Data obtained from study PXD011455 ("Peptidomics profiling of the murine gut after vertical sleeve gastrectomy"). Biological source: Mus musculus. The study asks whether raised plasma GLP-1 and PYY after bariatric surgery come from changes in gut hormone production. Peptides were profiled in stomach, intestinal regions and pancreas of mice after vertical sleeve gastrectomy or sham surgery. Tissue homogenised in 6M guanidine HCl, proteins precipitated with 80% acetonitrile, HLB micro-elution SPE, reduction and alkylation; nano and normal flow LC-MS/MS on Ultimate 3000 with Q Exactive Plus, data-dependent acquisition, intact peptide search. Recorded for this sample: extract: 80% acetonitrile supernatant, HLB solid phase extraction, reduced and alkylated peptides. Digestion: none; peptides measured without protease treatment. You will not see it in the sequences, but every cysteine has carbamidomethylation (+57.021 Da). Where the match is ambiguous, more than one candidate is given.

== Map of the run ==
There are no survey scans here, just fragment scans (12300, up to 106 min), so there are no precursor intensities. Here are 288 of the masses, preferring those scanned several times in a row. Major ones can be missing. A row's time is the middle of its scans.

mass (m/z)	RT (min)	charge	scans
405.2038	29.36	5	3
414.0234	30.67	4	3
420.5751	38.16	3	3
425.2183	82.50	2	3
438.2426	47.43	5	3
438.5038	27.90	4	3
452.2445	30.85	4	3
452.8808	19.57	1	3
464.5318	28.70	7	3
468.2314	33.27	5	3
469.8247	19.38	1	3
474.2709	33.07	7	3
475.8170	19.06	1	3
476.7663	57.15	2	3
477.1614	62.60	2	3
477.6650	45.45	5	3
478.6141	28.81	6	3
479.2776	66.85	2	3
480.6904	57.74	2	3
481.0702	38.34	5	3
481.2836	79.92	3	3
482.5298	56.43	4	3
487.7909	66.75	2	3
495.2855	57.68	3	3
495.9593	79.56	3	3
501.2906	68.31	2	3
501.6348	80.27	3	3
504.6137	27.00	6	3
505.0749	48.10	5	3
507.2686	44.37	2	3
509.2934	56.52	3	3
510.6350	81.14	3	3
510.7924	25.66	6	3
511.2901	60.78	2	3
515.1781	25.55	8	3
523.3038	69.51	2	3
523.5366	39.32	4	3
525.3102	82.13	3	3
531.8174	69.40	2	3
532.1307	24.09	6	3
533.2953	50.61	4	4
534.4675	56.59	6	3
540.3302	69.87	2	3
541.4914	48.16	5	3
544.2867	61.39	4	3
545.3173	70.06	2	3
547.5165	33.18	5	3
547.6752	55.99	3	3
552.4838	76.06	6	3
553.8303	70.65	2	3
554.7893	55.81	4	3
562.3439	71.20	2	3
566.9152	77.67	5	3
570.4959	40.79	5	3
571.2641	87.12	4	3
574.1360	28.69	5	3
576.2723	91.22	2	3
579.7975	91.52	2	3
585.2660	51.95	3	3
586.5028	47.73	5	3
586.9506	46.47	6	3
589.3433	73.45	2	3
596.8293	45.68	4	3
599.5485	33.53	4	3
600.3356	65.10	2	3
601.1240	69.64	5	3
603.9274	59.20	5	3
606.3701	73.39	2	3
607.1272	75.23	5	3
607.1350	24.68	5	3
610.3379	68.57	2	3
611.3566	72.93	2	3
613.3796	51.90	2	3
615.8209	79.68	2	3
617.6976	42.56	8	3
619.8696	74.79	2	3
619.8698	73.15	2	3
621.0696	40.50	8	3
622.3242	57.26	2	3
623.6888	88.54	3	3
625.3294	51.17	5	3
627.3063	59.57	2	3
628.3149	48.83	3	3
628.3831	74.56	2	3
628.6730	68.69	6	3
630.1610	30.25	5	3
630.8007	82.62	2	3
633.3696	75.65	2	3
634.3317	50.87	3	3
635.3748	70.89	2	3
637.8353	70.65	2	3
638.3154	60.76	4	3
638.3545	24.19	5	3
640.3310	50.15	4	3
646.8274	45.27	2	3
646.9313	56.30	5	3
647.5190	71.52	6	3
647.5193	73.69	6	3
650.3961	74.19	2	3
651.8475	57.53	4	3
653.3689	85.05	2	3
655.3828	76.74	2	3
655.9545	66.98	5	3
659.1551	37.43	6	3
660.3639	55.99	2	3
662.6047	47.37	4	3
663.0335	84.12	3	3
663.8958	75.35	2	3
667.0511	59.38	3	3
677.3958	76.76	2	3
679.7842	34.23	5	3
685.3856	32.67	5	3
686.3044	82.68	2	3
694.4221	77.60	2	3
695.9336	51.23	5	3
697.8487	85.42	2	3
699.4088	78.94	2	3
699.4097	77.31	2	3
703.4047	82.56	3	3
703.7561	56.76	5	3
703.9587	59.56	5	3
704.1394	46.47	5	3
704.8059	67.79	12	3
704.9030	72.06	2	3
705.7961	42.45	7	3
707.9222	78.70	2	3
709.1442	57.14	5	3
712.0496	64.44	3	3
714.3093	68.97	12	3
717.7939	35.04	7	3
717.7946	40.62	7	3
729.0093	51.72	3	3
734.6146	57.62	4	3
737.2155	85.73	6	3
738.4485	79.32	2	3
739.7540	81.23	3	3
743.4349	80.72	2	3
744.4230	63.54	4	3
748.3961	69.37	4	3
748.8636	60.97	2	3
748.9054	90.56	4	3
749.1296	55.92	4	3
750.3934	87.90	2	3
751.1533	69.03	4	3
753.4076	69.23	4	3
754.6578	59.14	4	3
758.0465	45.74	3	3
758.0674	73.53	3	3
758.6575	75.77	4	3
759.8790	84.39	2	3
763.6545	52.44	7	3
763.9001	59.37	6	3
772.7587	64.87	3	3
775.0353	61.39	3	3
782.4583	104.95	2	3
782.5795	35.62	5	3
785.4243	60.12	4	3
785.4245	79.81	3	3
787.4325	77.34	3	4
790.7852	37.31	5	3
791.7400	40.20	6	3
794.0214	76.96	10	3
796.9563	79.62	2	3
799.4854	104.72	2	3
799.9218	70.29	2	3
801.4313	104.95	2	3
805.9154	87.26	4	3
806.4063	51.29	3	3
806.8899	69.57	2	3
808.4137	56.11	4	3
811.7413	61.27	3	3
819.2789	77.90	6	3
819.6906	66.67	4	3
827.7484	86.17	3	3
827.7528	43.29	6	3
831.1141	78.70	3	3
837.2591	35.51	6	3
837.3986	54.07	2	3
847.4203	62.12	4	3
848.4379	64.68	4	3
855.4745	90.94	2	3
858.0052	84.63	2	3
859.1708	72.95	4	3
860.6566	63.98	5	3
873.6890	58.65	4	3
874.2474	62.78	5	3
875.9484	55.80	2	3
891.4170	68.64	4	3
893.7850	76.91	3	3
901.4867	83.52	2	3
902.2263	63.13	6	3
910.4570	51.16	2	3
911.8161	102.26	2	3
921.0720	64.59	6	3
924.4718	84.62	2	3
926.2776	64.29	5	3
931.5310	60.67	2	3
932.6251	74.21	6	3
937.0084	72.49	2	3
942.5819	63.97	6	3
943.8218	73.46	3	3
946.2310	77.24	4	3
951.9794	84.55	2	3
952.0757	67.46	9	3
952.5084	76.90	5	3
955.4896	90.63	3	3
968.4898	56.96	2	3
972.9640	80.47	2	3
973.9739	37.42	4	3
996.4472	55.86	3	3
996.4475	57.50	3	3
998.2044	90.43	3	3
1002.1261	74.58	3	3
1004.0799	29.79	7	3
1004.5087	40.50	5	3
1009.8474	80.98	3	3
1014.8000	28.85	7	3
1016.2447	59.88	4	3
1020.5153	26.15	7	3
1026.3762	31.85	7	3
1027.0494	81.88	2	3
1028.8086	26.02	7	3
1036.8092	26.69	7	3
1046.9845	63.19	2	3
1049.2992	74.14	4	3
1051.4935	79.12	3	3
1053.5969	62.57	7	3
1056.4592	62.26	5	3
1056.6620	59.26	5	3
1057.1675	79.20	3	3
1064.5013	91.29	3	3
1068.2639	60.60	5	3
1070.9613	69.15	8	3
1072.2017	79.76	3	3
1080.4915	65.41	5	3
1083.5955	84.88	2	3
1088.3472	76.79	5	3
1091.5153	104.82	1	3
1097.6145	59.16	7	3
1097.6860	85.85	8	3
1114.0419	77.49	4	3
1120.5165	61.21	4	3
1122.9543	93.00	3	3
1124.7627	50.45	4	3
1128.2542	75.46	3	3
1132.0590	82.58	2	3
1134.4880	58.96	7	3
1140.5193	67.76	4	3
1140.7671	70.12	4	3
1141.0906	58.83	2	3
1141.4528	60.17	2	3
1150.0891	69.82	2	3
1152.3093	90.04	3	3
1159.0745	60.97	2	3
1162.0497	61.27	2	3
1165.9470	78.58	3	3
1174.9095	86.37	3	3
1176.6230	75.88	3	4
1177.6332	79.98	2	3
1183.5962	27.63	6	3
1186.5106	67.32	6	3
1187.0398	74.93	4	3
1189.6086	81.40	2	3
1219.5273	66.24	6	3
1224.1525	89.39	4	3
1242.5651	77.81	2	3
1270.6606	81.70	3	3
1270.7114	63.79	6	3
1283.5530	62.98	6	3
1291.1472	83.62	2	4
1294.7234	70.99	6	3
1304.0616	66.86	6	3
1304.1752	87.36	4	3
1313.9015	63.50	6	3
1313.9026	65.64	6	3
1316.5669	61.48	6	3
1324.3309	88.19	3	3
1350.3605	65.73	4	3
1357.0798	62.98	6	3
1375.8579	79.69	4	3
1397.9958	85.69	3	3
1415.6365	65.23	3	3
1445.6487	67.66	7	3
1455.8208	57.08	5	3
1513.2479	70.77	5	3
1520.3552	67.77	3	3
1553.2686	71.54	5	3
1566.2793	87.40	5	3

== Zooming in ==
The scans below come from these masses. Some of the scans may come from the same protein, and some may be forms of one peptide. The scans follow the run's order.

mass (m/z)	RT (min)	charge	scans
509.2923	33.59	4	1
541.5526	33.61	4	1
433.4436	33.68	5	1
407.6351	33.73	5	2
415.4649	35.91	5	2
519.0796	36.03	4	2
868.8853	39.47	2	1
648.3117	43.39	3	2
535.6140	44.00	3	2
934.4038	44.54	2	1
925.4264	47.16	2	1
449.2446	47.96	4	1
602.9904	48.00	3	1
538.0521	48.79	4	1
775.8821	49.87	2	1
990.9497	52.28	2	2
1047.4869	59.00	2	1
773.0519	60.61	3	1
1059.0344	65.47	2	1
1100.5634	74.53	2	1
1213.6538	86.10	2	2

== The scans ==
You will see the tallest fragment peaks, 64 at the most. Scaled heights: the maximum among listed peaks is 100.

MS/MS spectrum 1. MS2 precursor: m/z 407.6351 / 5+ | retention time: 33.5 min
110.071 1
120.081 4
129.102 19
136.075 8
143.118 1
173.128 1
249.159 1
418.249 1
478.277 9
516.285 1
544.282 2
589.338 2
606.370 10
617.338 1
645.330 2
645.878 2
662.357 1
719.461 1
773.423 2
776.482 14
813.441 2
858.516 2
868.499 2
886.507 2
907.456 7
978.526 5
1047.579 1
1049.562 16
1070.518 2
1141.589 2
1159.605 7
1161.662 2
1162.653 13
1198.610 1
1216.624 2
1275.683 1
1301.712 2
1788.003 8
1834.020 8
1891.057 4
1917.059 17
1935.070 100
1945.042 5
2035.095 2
Putative IDs:
1) VTRTQGTKIASDGLKGRVF	99%
Source protein: Small ribosomal subunit protein eS1 (Rps3a, P97351)
Ion assignments:
* 120.081 = immonium F
* 173.128 = a2
* 478.277 = y4
* 516.285 = y10-H2O++
* 589.338 = y5-NH3
* 606.370 = y5
* 645.878 = y12++
* 719.461 = y6
* 776.482 = y7
* 978.526 = y9
* 1049.562 = y10
* 1162.653 = y11
* 1834.020 = y17
* 1917.059 = y18-H2O
* 1935.070 = y18

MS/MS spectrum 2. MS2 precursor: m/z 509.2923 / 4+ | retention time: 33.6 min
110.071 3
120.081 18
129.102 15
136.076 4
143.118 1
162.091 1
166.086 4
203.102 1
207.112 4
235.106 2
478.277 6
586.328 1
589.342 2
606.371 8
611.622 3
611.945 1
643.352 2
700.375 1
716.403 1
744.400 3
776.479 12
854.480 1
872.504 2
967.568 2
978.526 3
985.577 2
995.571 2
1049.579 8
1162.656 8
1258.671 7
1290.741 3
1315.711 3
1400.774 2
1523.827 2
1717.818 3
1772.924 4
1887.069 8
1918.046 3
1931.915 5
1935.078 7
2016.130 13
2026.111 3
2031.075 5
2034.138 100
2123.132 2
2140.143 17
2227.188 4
The same neutral mass as scan 1, at another charge and at about the same time. The peaks in common include that scan's y4, y5, y7, y9, y10, y11 and y18.
Putative IDs:
1) VTRTQGTKIASDGLKGRVF	99%
Source protein: Small ribosomal subunit protein eS1 (Rps3a, P97351)
Ion assignments:
* 120.081 = immonium F
* 166.086 = y1
* 478.277 = y4
* 586.328 = b5
* 589.342 = y5-NH3
* 606.371 = y5
* 643.352 = b6
* 716.403 = y14-NH3++
* 744.400 = b7
* 776.479 = y7
* 854.480 = b8-H2O
* 872.504 = b8
* 967.568 = b9-H2O
* 978.526 = y9
* 985.577 = b9
* 1049.579 = y10
* 1162.656 = y11
* 1258.671 = b12
* 1290.741 = y12
* 1918.046 = y18-NH3
* 1935.078 = y18
* 2034.138 = prec

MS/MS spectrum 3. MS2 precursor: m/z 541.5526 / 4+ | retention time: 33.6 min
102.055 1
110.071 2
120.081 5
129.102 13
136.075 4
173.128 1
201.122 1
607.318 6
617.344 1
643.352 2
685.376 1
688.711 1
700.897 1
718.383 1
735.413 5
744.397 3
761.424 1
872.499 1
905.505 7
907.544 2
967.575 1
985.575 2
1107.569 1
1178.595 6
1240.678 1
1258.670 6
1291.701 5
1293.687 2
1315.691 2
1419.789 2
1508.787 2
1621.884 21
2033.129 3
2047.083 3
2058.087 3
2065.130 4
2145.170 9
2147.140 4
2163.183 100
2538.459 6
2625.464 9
Compared with scan 2, this peptide measures about 129.04 Da heavier. Recurring here: that scan's b6, b7, b8, b9 and b12. Moved by the same mass: scan 2's y4 to 607.318 (y5 here), y5 to 735.413 (y6 here), y7 to 905.505 (y8 here), y9 to 1107.569 (y10 here), y11 to 1291.701 (y12 here).
Putative IDs:
1) VTRTQGTKIASDGLKGRVFE	99%
Source protein: Small ribosomal subunit protein eS1 (Rps3a, P97351)
Ion assignments:
* 102.055 = immonium E
* 120.081 = immonium F
* 173.128 = a2
* 201.122 = b2
* 607.318 = y5
* 643.352 = b6
* 688.711 = y19+++
* 718.383 = y6-NH3
* 735.413 = y6
* 744.397 = b7
* 872.499 = b8
* 905.505 = y8
* 967.575 = b9-H2O
* 985.575 = b9
* 1107.569 = y10
* 1258.670 = b12
* 1291.701 = y12
* 1315.691 = b13
* 1419.789 = y13
* 2047.083 = y19-NH3
* 2163.183 = prec

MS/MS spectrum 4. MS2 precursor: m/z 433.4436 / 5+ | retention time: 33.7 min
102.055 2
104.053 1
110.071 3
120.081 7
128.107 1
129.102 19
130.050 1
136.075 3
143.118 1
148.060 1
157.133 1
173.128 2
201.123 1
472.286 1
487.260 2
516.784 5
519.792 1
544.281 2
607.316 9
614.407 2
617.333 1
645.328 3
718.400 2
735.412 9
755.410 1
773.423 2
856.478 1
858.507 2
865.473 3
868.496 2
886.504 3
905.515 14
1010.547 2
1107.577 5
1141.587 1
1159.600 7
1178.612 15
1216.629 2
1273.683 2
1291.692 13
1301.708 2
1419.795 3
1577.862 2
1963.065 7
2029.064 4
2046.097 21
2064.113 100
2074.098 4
The same neutral mass as scan 3, in a different charge state and at about the same time. Shared peaks include scan 3's b2, y5, y6, y8, y10, y12 and y13.
Putative IDs:
1) VTRTQGTKIASDGLKGRVFE	99%
Source protein: Small ribosomal subunit protein eS1 (Rps3a, P97351)
Ion assignments:
* 102.055 = immonium E
* 120.081 = immonium F
* 130.050 = y1-H2O
* 148.060 = y1
* 173.128 = a2
* 201.123 = b2
* 487.260 = TRTQ internal
* 607.316 = y5
* 735.412 = y6
* 905.515 = y8
* 1107.577 = y10
* 1178.612 = y11
* 1273.683 = y12-H2O
* 1291.692 = y12
* 1419.795 = y13
* 1577.862 = y15
* 1963.065 = y18
* 2046.097 = y19-H2O
* 2064.113 = y19

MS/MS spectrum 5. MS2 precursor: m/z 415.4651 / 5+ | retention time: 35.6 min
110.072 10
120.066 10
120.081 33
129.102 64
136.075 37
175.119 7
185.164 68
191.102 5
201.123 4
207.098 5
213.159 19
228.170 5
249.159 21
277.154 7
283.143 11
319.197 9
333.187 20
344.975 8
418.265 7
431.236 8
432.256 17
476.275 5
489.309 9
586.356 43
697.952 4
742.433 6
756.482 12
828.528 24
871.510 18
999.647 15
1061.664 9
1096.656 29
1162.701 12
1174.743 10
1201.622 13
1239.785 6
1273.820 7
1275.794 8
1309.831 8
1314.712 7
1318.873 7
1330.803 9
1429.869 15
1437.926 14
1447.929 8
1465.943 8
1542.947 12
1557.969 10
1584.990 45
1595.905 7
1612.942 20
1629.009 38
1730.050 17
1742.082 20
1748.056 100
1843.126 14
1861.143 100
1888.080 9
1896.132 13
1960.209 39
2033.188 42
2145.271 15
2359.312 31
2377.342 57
Putative IDs:
1) LVLYFKLRPKKTPAVKAT	99%
Source protein: ATP synthase F(0) complex subunit k, mitochondrial (Atp5mk, Q78IK2)
Ion assignments:
* 120.066 = y1
* 120.081 = immonium F
* 136.075 = immonium Y
* 185.164 = a2
* 191.102 = y2
* 201.123 = y4-NH3++
* 213.159 = b2
* 228.170 = VK internal
* 249.159 = LY-CO internal
* 277.154 = LY internal
* 319.197 = y3
* 418.265 = y4
* 489.309 = b4
* 586.356 = y6
* 828.528 = b14++
* 1309.831 = y12
* 1437.926 = y13
* 1584.990 = b13
* 1730.050 = y15-H2O
* 1748.056 = y15
* 1843.126 = y16-H2O
* 1861.143 = y16
* 1960.209 = y17

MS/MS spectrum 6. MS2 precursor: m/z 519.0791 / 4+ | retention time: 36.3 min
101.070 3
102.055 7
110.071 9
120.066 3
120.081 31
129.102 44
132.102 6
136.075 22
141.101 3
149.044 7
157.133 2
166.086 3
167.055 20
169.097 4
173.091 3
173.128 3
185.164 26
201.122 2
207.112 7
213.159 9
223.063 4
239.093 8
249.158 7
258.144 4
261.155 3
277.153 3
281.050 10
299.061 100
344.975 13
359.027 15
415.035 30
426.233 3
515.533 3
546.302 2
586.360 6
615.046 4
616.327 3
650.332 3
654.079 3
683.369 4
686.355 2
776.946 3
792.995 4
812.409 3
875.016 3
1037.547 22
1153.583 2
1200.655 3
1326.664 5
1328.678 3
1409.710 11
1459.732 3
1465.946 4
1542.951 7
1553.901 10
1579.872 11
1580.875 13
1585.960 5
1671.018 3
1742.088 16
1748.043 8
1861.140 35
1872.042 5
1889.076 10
The same neutral mass as scan 5, in a different charge state. Shared peaks include that scan's b2, y1, y6, y15 and y16.
Putative IDs:
1) LVLYFKLRPKKTPAVKAT	90%
Source protein: ATP synthase F(0) complex subunit k, mitochondrial (Atp5mk, Q78IK2)
Ion assignments:
* 102.055 = y1-H2O
* 120.066 = y1
* 120.081 = immonium F
* 136.075 = immonium Y
* 173.091 = y2-H2O
* 185.164 = a2
* 201.122 = y4-NH3++
* 213.159 = b2
* 586.360 = y6
* 654.079 = y17+++
* 792.995 = b13++
* 1748.043 = y15
* 1861.140 = y16

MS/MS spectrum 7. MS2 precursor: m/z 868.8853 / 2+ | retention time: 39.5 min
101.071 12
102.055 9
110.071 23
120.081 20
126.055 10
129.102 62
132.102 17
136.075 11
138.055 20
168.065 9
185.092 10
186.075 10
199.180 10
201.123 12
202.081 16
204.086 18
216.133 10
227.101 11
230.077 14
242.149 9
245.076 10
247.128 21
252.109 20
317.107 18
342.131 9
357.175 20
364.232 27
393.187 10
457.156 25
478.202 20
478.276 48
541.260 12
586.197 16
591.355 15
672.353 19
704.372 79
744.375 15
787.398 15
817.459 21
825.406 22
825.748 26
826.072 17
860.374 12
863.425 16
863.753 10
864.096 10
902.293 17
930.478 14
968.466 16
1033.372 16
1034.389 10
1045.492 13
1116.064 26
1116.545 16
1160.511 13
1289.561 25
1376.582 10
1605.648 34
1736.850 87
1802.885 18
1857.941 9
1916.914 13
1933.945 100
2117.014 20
Putative IDs:
1) IIHNPEPEDDESNDL	99%
Source protein: Kallikrein 1-related peptidase b11 (Klk1b11, P15946)
Ion assignments:
* 102.055 = immonium E
* 110.071 = immonium H
* 132.102 = y1
* 199.180 = a2
* 247.128 = y2
* 317.107 = SND internal
* 342.131 = PED internal
* 364.232 = b3
* 457.156 = PEDD internal
* 478.202 = HNPE internal
* 478.276 = b4
* 586.197 = PEDDE internal
* 704.372 = b6
* 860.374 = prec-NH3++
* 930.478 = b8
* 1045.492 = b9
* 1160.511 = b10
* 1289.561 = b11
* 1376.582 = b12
* 1605.648 = b14

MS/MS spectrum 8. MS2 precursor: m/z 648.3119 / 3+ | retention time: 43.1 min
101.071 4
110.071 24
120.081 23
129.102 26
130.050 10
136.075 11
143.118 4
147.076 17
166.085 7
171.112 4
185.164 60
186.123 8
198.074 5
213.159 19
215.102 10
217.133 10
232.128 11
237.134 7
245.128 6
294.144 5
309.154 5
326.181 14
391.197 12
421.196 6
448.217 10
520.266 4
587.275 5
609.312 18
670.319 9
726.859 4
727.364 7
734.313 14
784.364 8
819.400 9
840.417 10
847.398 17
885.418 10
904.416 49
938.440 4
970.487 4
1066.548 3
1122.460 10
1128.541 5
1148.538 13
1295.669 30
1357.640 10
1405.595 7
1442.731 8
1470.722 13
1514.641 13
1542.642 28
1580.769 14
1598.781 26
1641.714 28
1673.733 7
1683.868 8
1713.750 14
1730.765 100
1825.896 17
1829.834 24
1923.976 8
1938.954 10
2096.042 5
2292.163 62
Putative IDs:
1) IVGGFNCEKNSQPWHVA	90%
Source protein: Kallikrein 1-related peptidase b11 (Klk1b11, P15946) (or a close relative)
Ion assignments:
* 101.071 = immonium Q
* 110.071 = immonium H
* 120.081 = immonium F
* 171.112 = y2-H2O
* 185.164 = a2
* 213.159 = b2
* 326.181 = y3
* 421.196 = PWH internal
* 520.266 = PWHV internal
* 609.312 = y5
* 938.440 = y8
* 1066.548 = y9
* 1673.733 = y14
* 1713.750 = y15-NH3
* 1730.765 = y15
* 1829.834 = y16

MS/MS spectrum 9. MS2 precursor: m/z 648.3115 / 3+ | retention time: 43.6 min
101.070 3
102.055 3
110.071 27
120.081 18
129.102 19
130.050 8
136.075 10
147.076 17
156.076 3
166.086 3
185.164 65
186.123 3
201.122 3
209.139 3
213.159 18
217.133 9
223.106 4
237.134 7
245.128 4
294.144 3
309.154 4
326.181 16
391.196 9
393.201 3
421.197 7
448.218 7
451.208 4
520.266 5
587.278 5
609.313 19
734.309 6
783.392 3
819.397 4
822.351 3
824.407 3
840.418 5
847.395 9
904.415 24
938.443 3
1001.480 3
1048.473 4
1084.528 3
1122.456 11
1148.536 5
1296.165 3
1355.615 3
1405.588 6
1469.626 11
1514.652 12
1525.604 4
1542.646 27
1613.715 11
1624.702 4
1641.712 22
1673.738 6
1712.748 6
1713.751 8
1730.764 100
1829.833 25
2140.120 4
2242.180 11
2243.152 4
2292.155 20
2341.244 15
The same precursor as scan 8. Shared peaks include scan 8's b2, y3, y5, y8, y14, y15 and y16.
Putative IDs:
1) IVGGFNCEKNSQPWHVA	99%
Source protein: Kallikrein 1-related peptidase b11 (Klk1b11, P15946) (or a close relative)
Ion assignments:
* 101.070 = immonium Q
* 102.055 = immonium E
* 110.071 = immonium H
* 120.081 = immonium F
* 185.164 = a2
* 209.139 = HV-CO internal
* 213.159 = b2
* 237.134 = HV internal
* 326.181 = y3
* 421.197 = PWH internal
* 520.266 = PWHV internal
* 609.313 = y5
* 824.407 = y7
* 938.443 = y8
* 1355.615 = y11
* 1673.738 = y14
* 1712.748 = y15-H2O
* 1713.751 = y15-NH3
* 1730.764 = y15
* 1829.833 = y16

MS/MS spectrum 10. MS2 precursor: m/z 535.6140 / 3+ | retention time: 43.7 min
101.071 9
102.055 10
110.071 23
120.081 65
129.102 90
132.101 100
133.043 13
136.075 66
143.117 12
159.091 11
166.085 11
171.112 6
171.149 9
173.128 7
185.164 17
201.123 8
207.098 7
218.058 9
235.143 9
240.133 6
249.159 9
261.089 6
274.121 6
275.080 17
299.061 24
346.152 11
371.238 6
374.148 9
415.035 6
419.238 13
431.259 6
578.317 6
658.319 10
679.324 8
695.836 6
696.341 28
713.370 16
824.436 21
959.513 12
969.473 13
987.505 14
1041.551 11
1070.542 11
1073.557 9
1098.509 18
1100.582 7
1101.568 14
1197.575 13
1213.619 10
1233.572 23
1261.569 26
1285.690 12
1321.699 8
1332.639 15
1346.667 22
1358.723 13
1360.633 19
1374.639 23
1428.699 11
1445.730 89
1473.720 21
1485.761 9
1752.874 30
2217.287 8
Putative IDs:
1) VYRYNKYICGGVL	99%
Source protein: Kallikrein 1-related peptidase b11 (Klk1b11, P15946)
Ion assignments:
* 132.101 = y1
* 133.043 = immonium C(cam)
* 136.075 = immonium Y
* 235.143 = a2
* 275.080 = CGG internal
* 374.148 = CGGV internal
* 419.238 = b3
* 696.341 = b5
* 824.436 = b6
* 987.505 = b7
* 1100.582 = b8
* 1445.730 = a12
* 1473.720 = b12

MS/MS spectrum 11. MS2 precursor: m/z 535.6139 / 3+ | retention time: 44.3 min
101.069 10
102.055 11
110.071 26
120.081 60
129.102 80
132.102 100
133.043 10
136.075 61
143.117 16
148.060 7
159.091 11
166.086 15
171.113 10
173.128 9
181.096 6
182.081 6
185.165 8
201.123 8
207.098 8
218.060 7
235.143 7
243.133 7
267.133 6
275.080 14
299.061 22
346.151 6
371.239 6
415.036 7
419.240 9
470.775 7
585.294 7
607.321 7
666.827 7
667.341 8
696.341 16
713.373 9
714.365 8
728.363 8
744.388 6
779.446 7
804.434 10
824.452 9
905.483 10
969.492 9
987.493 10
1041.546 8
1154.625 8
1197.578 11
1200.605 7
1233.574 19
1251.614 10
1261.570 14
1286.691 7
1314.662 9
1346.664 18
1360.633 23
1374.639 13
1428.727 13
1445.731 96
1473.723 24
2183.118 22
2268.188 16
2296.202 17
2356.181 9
The same precursor as scan 10. Shared peaks include that scan's b3, b5, b6, b7, b12 and y1.
Putative IDs:
1) VYRYNKYICGGVL	99%
Source protein: Kallikrein 1-related peptidase b11 (Klk1b11, P15946)
Ion assignments:
* 132.102 = y1
* 133.043 = immonium C(cam)
* 136.075 = immonium Y
* 235.143 = a2
* 275.080 = CGG internal
* 419.240 = b3
* 585.294 = y10-NH3++
* 696.341 = b5
* 728.363 = b12-H2O++
* 824.452 = b6
* 969.492 = b7-H2O
* 987.493 = b7
* 1346.664 = a11
* 1374.639 = b11
* 1445.731 = a12
* 1473.723 = b12

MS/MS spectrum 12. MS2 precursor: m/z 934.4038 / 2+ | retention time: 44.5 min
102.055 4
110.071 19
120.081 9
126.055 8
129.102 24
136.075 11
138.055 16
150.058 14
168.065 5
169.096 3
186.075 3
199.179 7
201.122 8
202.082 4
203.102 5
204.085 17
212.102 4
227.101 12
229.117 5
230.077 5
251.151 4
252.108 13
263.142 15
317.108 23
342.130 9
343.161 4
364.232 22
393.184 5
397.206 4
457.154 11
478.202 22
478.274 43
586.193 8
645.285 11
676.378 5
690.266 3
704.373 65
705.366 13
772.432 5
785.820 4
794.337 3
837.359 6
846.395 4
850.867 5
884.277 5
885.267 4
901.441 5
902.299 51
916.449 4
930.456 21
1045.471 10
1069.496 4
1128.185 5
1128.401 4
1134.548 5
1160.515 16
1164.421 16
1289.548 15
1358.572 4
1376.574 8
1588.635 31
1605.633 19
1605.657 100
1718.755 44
Relative to scan 7, the neutral mass is about 131.04 Da heavier. Shared peaks include scan 7's b4, b6, b8, b9, b10, b11, b12 and b14. Moved by the same mass: scan 7's y1 to 263.142 (y2 here).
Putative IDs:
1) IIHNPEPEDDESNDLM	99%
Source protein: Kallikrein 1-related peptidase b11 (Klk1b11, P15946)
Ion assignments:
* 102.055 = immonium E
* 110.071 = immonium H
* 150.058 = y1
* 199.179 = a2
* 201.122 = DL-CO internal
* 202.082 = SN internal
* 212.102 = NP internal
* 227.101 = PE internal
* 229.117 = DL internal
* 230.077 = ND internal
* 251.151 = IH internal
* 252.108 = HN internal
* 263.142 = y2
* 317.108 = SND internal
* 342.130 = PED internal
* 343.161 = NDL internal
* 364.232 = b3
* 457.154 = PEDD internal
* 478.202 = HNPE internal
* 478.274 = b4
* 586.193 = PEDDE internal
* 645.285 = b11++
* 676.378 = a6
* 690.266 = y6-H2O
* 704.373 = b6
* 794.337 = b14-H2O++
* 850.867 = b15-H2O++
* 930.456 = b8
* 1045.471 = b9
* 1160.515 = b10
* 1164.421 = y10
* 1289.548 = b11
* 1358.572 = b12-H2O
* 1376.574 = b12
* 1588.635 = b14-NH3
* 1605.657 = b14
* 1718.755 = b15

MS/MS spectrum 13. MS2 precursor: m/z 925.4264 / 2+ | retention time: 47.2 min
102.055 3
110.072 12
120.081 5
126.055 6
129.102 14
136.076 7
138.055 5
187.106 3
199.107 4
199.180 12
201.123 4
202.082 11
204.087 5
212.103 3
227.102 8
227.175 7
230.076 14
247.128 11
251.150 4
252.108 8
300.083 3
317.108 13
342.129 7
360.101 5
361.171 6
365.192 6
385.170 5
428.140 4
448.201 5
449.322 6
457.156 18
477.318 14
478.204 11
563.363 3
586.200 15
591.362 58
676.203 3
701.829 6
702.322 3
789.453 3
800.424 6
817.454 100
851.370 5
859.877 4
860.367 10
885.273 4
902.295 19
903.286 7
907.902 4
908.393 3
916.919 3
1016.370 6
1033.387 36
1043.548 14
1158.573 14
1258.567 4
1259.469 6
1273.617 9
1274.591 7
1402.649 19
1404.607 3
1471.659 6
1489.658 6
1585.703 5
Compared with scan 7, this peptide measures about 113.08 Da heavier. Shared peaks include that scan's y2. Moved by the same mass: scan 7's b3 to 477.318 (b4 here), b4 to 591.362 (b5 here), b6 to 817.454 (b7 here), b8 to 1043.548 (b9 here), b9 to 1158.573 (b10 here).
Putative IDs:
1) LIIHNPEPEDDESNDL	99%
Source protein: Kallikrein 1-related peptidase b11 (Klk1b11, P15946)
Ion assignments:
* 102.055 = immonium E
* 110.072 = immonium H
* 199.107 = PE-CO internal
* 199.180 = a2
* 202.082 = SN internal
* 212.103 = NP internal
* 227.102 = PE internal
* 227.175 = b2
* 230.076 = ND internal
* 247.128 = y2
* 251.150 = IH internal
* 252.108 = HN internal
* 317.108 = SND internal
* 342.129 = PED internal
* 360.101 = EDD internal
* 361.171 = y3
* 365.192 = IHN internal
* 448.201 = y4
* 449.322 = a4
* 457.156 = PEDD internal
* 477.318 = b4
* 478.204 = HNPE internal
* 563.363 = a5
* 586.200 = PEDDE internal
* 591.362 = b5
* 701.829 = b12++
* 800.424 = b7-NH3
* 817.454 = b7
* 851.370 = b15-NH3++
* 859.877 = b15++
* 860.367 = y15-NH3++
* 916.919 = prec-NH3++
* 1016.370 = y9-NH3
* 1033.387 = y9
* 1043.548 = b9
* 1158.573 = b10
* 1259.469 = y11
* 1273.617 = b11
* 1402.649 = b12
* 1471.659 = b13-H2O
* 1489.658 = b13
* 1585.703 = b14-H2O

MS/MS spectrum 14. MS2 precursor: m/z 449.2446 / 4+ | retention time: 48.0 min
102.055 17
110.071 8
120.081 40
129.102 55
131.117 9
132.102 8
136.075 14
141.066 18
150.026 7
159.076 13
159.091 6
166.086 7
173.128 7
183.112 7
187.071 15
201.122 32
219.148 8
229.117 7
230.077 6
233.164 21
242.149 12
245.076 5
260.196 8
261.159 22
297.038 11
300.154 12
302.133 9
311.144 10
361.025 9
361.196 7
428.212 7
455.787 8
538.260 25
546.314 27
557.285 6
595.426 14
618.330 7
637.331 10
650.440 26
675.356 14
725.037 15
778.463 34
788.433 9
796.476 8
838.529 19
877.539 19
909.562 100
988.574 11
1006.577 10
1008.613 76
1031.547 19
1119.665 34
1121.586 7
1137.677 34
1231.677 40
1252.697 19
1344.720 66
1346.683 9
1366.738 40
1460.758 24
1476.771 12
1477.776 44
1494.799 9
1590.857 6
Putative IDs:
1) ADLQNDEVAFRKFKL	99%
Source protein: Small ribosomal subunit protein eS1 (Rps3a, P97351)
Ion assignments:
* 102.055 = immonium E
* 120.081 = immonium F
* 132.102 = y1
* 159.076 = a2
* 187.071 = b2
* 260.196 = y2
* 300.154 = b3
* 428.212 = b4
* 675.356 = y11-NH3++
* 838.529 = y6
* 909.562 = y7
* 1119.665 = y9-H2O
* 1137.677 = y9
* 1252.697 = y10
* 1366.738 = y11
* 1477.776 = y12-NH3
* 1494.799 = y12
* 1590.857 = y13-NH3

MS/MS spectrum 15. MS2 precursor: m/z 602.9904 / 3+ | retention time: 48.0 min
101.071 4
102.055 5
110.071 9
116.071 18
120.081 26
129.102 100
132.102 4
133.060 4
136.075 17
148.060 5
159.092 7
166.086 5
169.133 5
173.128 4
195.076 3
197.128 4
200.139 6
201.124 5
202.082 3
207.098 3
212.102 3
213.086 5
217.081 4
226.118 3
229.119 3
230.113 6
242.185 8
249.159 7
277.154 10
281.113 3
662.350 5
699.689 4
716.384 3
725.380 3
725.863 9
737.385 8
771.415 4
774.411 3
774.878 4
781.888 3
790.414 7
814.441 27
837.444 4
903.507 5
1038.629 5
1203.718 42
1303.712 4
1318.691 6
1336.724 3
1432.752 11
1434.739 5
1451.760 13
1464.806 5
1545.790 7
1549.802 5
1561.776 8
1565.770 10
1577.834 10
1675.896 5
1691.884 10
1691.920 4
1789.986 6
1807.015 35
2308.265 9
Putative IDs:
1) IKFTNWIKDTMAKNP	90%
Source protein: Kallikrein 1-related peptidase b11 (Klk1b11, P15946)
Ion assignments:
* 116.071 = y1
* 120.081 = immonium F
* 159.092 = immonium W
* 212.102 = y2-H2O
* 213.086 = y2-NH3
* 230.113 = y2
* 242.185 = b2
* 725.380 = b12++
* 774.878 = y13-NH3++
* 790.414 = b6
* 837.444 = b14-H2O++
* 903.507 = b7
* 1565.770 = y13
* 1577.834 = b13
* 1691.884 = b14

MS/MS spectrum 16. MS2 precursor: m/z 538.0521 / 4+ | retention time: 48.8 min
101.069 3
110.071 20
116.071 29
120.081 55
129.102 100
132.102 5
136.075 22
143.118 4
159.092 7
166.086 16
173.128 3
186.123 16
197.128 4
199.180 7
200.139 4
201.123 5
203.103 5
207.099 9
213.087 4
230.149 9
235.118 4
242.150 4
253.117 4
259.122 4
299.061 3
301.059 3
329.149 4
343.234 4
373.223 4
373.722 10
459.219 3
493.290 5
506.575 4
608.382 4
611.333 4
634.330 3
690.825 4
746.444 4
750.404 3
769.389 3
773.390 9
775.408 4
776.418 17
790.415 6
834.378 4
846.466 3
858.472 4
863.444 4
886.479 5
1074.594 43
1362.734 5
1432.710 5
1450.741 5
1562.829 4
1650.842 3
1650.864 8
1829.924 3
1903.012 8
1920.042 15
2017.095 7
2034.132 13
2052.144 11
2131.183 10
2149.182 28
Putative IDs:
1) TKLIKFTNWIKDTMAKNP	45%
2) something else	55%
Source protein: Kallikrein 1-related peptidase b11 (Klk1b11, P15946), if the peptide is right
Ion assignments:
* 116.071 = y1
* 120.081 = immonium F
* 159.092 = immonium W
* 213.087 = y2-NH3
* 230.149 = b2
* 343.234 = b3
* 1903.012 = y16-NH3
* 1920.042 = b16
* 2017.095 = b17-NH3
* 2034.132 = b17
* 2149.182 = prec

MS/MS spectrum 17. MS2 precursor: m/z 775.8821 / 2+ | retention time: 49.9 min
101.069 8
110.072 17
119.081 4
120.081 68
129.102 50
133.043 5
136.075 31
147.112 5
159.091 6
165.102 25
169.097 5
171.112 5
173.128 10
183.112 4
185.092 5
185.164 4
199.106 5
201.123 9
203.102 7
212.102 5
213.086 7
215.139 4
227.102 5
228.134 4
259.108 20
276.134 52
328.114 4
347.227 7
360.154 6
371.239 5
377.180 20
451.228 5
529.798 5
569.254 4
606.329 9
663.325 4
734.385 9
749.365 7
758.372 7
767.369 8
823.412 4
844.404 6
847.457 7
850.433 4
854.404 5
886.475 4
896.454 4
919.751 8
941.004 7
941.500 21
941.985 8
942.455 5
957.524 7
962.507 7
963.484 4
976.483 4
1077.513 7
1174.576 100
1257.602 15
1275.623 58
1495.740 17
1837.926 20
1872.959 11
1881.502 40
Putative IDs:
1) FQTPDDLQCVSIK	99%
Source protein: Kallikrein 1-related peptidase b11 (Klk1b11, P15946)
Ion assignments:
* 101.069 = immonium Q
* 120.081 = immonium F
* 129.102 = y1-H2O
* 133.043 = immonium C(cam)
* 147.112 = y1
* 171.112 = TP-CO internal
* 173.128 = SI-CO internal
* 183.112 = SI-H2O internal
* 185.092 = PD-CO internal
* 199.106 = TP internal
* 201.123 = SI internal
* 213.086 = PD internal
* 259.108 = b2-NH3
* 276.134 = b2
* 328.114 = PDD internal
* 347.227 = y3
* 360.154 = b3-NH3
* 377.180 = b3
* 569.254 = PDDLQ internal
* 606.329 = y5
* 734.385 = y6
* 767.369 = prec-NH3++
* 1077.513 = y9
* 1174.576 = y10
* 1257.602 = y11-H2O
* 1275.623 = y11

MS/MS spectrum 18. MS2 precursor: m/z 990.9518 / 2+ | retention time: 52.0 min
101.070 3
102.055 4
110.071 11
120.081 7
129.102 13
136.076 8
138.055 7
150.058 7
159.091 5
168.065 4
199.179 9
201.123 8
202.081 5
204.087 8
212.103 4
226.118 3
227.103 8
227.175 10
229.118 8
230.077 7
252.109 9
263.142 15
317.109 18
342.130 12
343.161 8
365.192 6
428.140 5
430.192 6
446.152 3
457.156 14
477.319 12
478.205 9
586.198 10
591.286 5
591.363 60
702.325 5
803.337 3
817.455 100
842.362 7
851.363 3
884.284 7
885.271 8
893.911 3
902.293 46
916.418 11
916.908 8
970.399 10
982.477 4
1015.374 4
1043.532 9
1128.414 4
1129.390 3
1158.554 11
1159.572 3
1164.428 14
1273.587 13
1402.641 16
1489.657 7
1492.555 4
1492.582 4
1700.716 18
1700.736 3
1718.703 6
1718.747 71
Against scan 12, this peptide measures about 113.10 Da heavier. The peaks in common include that scan's y1, y2 and y10. Shifted by that mass: scan 12's b3 to 477.319 (b4 here), b4 to 591.363 (b5 here), b6 to 817.455 (b7 here), b8 to 1043.532 (b9 here), b10 to 1273.587 (b11 here).
Putative IDs:
1) LIIHNPEPEDDESNDLM	90%
Source protein: Kallikrein 1-related peptidase b11 (Klk1b11, P15946)
Ion assignments:
* 102.055 = immonium E
* 110.071 = immonium H
* 150.058 = y1
* 199.179 = a2
* 201.123 = DL-CO internal
* 202.081 = SN internal
* 212.103 = NP internal
* 227.103 = PE internal
* 227.175 = b2
* 229.118 = DL internal
* 230.077 = ND internal
* 252.109 = HN internal
* 263.142 = y2
* 317.109 = SND internal
* 342.130 = PED internal
* 343.161 = NDL internal
* 365.192 = IHN internal
* 430.192 = SNDL internal
* 446.152 = DESN internal
* 457.156 = PEDD internal
* 477.319 = b4
* 478.205 = HNPE internal
* 586.198 = PEDDE internal
* 591.363 = b5
* 817.455 = b7
* 851.363 = b15-NH3++
* 916.418 = b16++
* 1043.532 = b9
* 1164.428 = y10
* 1273.587 = b11
* 1402.641 = b12
* 1489.657 = b13
* 1700.736 = b15-H2O
* 1718.747 = b15

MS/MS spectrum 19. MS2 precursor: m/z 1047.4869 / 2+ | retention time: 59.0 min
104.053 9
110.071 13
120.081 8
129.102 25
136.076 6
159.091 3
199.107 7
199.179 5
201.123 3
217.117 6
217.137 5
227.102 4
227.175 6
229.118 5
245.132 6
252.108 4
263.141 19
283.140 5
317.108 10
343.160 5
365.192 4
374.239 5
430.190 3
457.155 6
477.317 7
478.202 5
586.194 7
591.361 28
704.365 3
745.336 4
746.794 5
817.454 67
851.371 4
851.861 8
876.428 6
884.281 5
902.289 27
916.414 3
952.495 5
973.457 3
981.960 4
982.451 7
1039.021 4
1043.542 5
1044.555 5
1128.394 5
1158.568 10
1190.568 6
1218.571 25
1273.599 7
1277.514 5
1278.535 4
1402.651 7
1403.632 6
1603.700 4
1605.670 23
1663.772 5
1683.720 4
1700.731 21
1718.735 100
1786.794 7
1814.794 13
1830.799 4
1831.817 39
Compared with scan 18, the neutral mass is about 113.07 Da heavier. Shared peaks include that scan's b4, b5, b7, b9, b11, b12, b15 and b16++. Shifted by that mass: that scan's y10 to 1277.514 (y11 here).
Putative IDs:
1) LIIHNPEPEDDESNDLML	99%
Source protein: Kallikrein 1-related peptidase b11 (Klk1b11, P15946)
Ion assignments:
* 104.053 = immonium M
* 110.071 = immonium H
* 199.107 = PE-CO internal
* 199.179 = a2
* 201.123 = DL-CO internal
* 227.102 = PE internal
* 227.175 = b2
* 229.118 = DL internal
* 245.132 = y2-H2O
* 252.108 = HN internal
* 263.141 = y2
* 317.108 = SND internal
* 343.160 = NDL internal
* 365.192 = IHN internal
* 430.190 = SNDL internal
* 457.155 = PEDD internal
* 477.317 = b4
* 478.202 = HNPE internal
* 586.194 = PEDDE internal
* 591.361 = b5
* 745.336 = b13++
* 817.454 = b7
* 851.371 = b15-NH3++
* 916.414 = b16++
* 1043.542 = b9
* 1158.568 = b10
* 1273.599 = b11
* 1277.514 = y11
* 1402.651 = b12
* 1603.700 = b14
* 1700.731 = b15-H2O
* 1718.735 = b15
* 1814.794 = b16-NH3
* 1831.817 = b16

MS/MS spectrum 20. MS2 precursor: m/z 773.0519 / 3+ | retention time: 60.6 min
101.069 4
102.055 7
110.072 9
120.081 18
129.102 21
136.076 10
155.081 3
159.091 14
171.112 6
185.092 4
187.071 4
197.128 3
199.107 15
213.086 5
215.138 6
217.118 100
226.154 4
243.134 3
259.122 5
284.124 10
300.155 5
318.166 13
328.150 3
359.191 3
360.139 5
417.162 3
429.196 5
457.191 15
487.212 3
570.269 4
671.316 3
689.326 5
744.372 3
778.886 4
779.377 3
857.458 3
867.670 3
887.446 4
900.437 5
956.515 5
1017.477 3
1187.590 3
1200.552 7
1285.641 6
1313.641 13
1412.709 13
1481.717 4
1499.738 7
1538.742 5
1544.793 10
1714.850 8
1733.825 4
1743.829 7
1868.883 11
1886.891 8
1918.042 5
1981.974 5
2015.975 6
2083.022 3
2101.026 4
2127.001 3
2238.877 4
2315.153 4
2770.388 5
Putative IDs:
1) PTEEPKLGSTCLVSGWGSITPT	99%
Source protein: Kallikrein 1-related peptidase b11 (Klk1b11, P15946)
Ion assignments:
* 102.055 = y1-H2O
* 159.091 = immonium W
* 171.112 = a2
* 197.128 = IT-H2O internal
* 199.107 = b2
* 215.138 = IT internal
* 217.118 = y2
* 226.154 = PK internal
* 300.155 = a3
* 318.166 = y3
* 328.150 = b3
* 359.191 = LGST internal
* 360.139 = TEE internal
* 429.196 = a4
* 457.191 = b4
* 778.886 = b15++
* 900.437 = b17++
* 1200.552 = b11
* 1285.641 = a12
* 1313.641 = b12
* 1412.709 = b13
* 1481.717 = b14-H2O
* 1499.738 = b14
* 1538.742 = b15-H2O
* 1868.883 = b18-H2O
* 1886.891 = b18
* 1981.974 = b19-H2O
* 2083.022 = b20-H2O
* 2101.026 = b20

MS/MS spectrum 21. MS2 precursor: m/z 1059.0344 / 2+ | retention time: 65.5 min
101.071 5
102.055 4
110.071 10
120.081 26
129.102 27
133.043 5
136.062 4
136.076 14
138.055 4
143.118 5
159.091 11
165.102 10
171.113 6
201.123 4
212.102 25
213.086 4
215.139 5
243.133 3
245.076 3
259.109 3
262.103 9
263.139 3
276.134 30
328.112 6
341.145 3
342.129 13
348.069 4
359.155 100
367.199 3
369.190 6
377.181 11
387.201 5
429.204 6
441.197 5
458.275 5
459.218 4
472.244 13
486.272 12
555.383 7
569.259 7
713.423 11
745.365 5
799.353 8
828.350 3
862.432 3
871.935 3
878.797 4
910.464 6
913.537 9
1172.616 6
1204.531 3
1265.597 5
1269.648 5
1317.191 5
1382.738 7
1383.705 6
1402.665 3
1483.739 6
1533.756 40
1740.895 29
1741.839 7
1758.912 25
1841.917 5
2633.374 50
Against scan 17, the neutral mass is about 566.30 Da heavier. Shared peaks include scan 17's b2 and b3. Shifted by that mass: scan 17's y1 to 713.423 (y6 here), y3 to 913.537 (y8 here), y5 to 1172.616 (y10 here), y10 to 1740.895 (y15 here), y11 to 1841.917 (y16 here).
Putative IDs:
1) FQTPDDLQCVSIKLLPNE	90%
Source protein: Kallikrein 1-related peptidase b11 (Klk1b11, P15946)
Ion assignments:
* 101.071 = immonium Q
* 102.055 = immonium E
* 120.081 = immonium F
* 133.043 = immonium C(cam)
* 201.123 = SI internal
* 212.102 = PN internal
* 213.086 = PD internal
* 245.076 = y2-NH3
* 259.109 = b2-NH3
* 262.103 = y2
* 276.134 = b2
* 328.112 = PDD internal
* 341.145 = y3-H2O
* 342.129 = y3-NH3
* 359.155 = y3
* 377.181 = b3
* 441.197 = PDDL internal
* 472.244 = y4
* 569.259 = PDDLQ internal
* 713.423 = y6
* 799.353 = b7-H2O
* 862.432 = y15-NH3++
* 913.537 = y8
* 1172.616 = y10
* 1204.531 = b10
* 1740.895 = y15
* 1758.912 = b15
* 1841.917 = y16

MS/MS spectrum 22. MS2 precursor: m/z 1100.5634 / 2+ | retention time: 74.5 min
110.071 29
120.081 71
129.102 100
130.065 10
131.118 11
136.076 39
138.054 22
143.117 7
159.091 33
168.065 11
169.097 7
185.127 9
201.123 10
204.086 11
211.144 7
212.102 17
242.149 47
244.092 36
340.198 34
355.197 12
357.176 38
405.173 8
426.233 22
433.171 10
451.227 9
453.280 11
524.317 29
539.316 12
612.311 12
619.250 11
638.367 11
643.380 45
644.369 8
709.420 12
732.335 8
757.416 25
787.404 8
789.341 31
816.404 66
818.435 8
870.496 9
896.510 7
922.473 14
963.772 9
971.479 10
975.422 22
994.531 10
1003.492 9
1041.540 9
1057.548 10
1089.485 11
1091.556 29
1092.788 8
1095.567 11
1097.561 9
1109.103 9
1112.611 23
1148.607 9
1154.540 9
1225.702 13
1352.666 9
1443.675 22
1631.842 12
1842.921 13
Putative IDs:
1) IQDPDGYWIEILNPNKIAT	90%
Source protein: Lactoylglutathione lyase (Glo1, Q9CPU0)
Ion assignments:
* 136.076 = immonium Y
* 159.091 = immonium W
* 242.149 = b2
* 340.198 = PNK internal
* 357.176 = b3
* 433.171 = PDGY internal
* 453.280 = PNKI internal
* 524.317 = PNKIA internal
* 619.250 = PDGYW internal
* 643.380 = y6
* 732.335 = PDGYWI internal
* 757.416 = y7
* 789.341 = b7
* 870.496 = y8
* 922.473 = y16++
* 971.479 = y17-NH3++
* 975.422 = b8
* 1091.556 = prec-H2O++
* 1112.611 = y10
* 1225.702 = y11

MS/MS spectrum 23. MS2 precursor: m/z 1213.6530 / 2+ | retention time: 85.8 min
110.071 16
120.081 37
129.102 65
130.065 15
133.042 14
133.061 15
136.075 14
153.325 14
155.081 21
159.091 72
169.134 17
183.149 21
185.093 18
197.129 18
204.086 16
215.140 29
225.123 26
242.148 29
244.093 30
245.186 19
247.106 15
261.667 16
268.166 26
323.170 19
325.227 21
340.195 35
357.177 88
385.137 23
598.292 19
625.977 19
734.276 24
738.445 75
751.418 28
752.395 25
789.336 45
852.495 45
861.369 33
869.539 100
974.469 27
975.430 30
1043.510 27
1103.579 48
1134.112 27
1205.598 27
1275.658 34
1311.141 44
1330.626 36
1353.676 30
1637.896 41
Relative to scan 22, this peptide measures about 226.18 Da heavier. Shared peaks include scan 22's b2, b3, b7 and b8. Shifted by that mass: that scan's y6 to 869.539 (y8 here).
Putative IDs:
1) IQDPDGYWIEILNPNKIATII	90%
Source protein: Lactoylglutathione lyase (Glo1, Q9CPU0)
Ion assignments:
* 136.075 = immonium Y
* 159.091 = immonium W
* 225.123 = b2-NH3
* 242.148 = b2
* 245.186 = y2
* 340.195 = PNK internal
* 357.177 = b3
* 789.336 = b7
* 869.539 = y8
* 975.430 = b8
* 1330.626 = b11

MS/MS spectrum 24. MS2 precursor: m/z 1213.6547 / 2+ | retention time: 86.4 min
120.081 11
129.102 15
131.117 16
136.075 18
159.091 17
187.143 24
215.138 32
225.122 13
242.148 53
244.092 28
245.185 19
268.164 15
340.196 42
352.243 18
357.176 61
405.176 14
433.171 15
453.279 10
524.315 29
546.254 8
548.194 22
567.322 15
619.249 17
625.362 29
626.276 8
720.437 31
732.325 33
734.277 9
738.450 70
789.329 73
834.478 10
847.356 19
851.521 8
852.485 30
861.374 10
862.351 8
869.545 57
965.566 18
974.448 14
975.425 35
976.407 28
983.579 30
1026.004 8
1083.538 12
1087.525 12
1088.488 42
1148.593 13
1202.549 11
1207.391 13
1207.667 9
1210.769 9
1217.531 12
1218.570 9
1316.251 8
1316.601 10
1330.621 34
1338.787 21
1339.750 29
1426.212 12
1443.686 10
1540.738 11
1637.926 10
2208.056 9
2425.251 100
Same precursor as scan 23. The peaks in common include scan 23's b2, b3, b7, b8, b11, y2 and y8.
Putative IDs:
1) IQDPDGYWIEILNPNKIATII	99%
Source protein: Lactoylglutathione lyase (Glo1, Q9CPU0)
Ion assignments:
* 136.075 = immonium Y
* 159.091 = immonium W
* 225.122 = b2-NH3
* 242.148 = b2
* 245.185 = y2
* 340.196 = PNK internal
* 357.176 = b3
* 433.171 = PDGY internal
* 453.279 = PNKI internal
* 524.315 = PNKIA internal
* 619.249 = PDGYW internal
* 625.362 = PNKIAT internal
* 626.276 = b6
* 732.325 = PDGYWI internal
* 789.329 = b7
* 851.521 = y8-H2O
* 869.545 = y8
* 965.566 = y9-H2O
* 975.425 = b8
* 983.579 = y9
* 1088.488 = b9
* 1148.593 = y20-NH3++
* 1217.531 = b10
* 1330.621 = b11
* 1338.787 = y12
* 1443.686 = b12
* 1540.738 = b13-NH3
* 1637.926 = y14

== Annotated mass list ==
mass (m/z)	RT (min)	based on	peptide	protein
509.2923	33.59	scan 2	VTRTQGTKIASDGLKGRVF	Rps3a
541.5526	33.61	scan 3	VTRTQGTKIASDGLKGRVFE	Rps3a
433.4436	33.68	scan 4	VTRTQGTKIASDGLKGRVFE	Rps3a
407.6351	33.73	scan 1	VTRTQGTKIASDGLKGRVF	Rps3a
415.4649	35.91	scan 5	LVLYFKLRPKKTPAVKAT	Atp5mk
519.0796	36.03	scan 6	LVLYFKLRPKKTPAVKAT	Atp5mk
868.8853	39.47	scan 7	IIHNPEPEDDESNDL	Klk1b11
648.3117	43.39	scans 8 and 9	IVGGFNCEKNSQPWHVA	Klk1b11 (or a close relative)
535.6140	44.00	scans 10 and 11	VYRYNKYICGGVL	Klk1b11
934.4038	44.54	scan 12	IIHNPEPEDDESNDLM	Klk1b11
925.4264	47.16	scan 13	LIIHNPEPEDDESNDL	Klk1b11
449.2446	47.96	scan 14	ADLQNDEVAFRKFKL	Rps3a
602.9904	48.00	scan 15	IKFTNWIKDTMAKNP	Klk1b11
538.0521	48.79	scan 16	TKLIKFTNWIKDTMAKNP (only a guess)	Klk1b11, if the peptide is right
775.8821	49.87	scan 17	FQTPDDLQCVSIK	Klk1b11
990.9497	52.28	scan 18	LIIHNPEPEDDESNDLM	Klk1b11
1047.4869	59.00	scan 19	LIIHNPEPEDDESNDLML	Klk1b11
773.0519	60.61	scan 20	PTEEPKLGSTCLVSGWGSITPT	Klk1b11
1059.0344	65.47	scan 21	FQTPDDLQCVSIKLLPNE	Klk1b11
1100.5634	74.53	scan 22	IQDPDGYWIEILNPNKIAT	Glo1
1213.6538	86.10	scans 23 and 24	IQDPDGYWIEILNPNKIATII	Glo1

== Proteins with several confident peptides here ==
- Scans 1, 2, 3, 4 and 14: 3 peptides of Small ribosomal subunit protein eS1 (Rps3a, P97351). These scans cover residues 49-68 and 72-86 of its 264 residues.
- Scans 7, 8, 9, 10, 11, 12, 13, 15, 17, 18, 19, 20 and 21: 11 peptides of Kallikrein 1-related peptidase b11 (Klk1b11, P15946). These scans cover residues 25-54, 106-123, 142-163, 165-182 and 247-261 of its 261 residues. 1 of the peptides could also come from a close relative. Scan 16 may belong here too.
- Scans 22, 23 and 24: 2 peptides of Lactoylglutathione lyase (Glo1, Q9CPU0). These scans cover residues 164-184 of its 184 residues.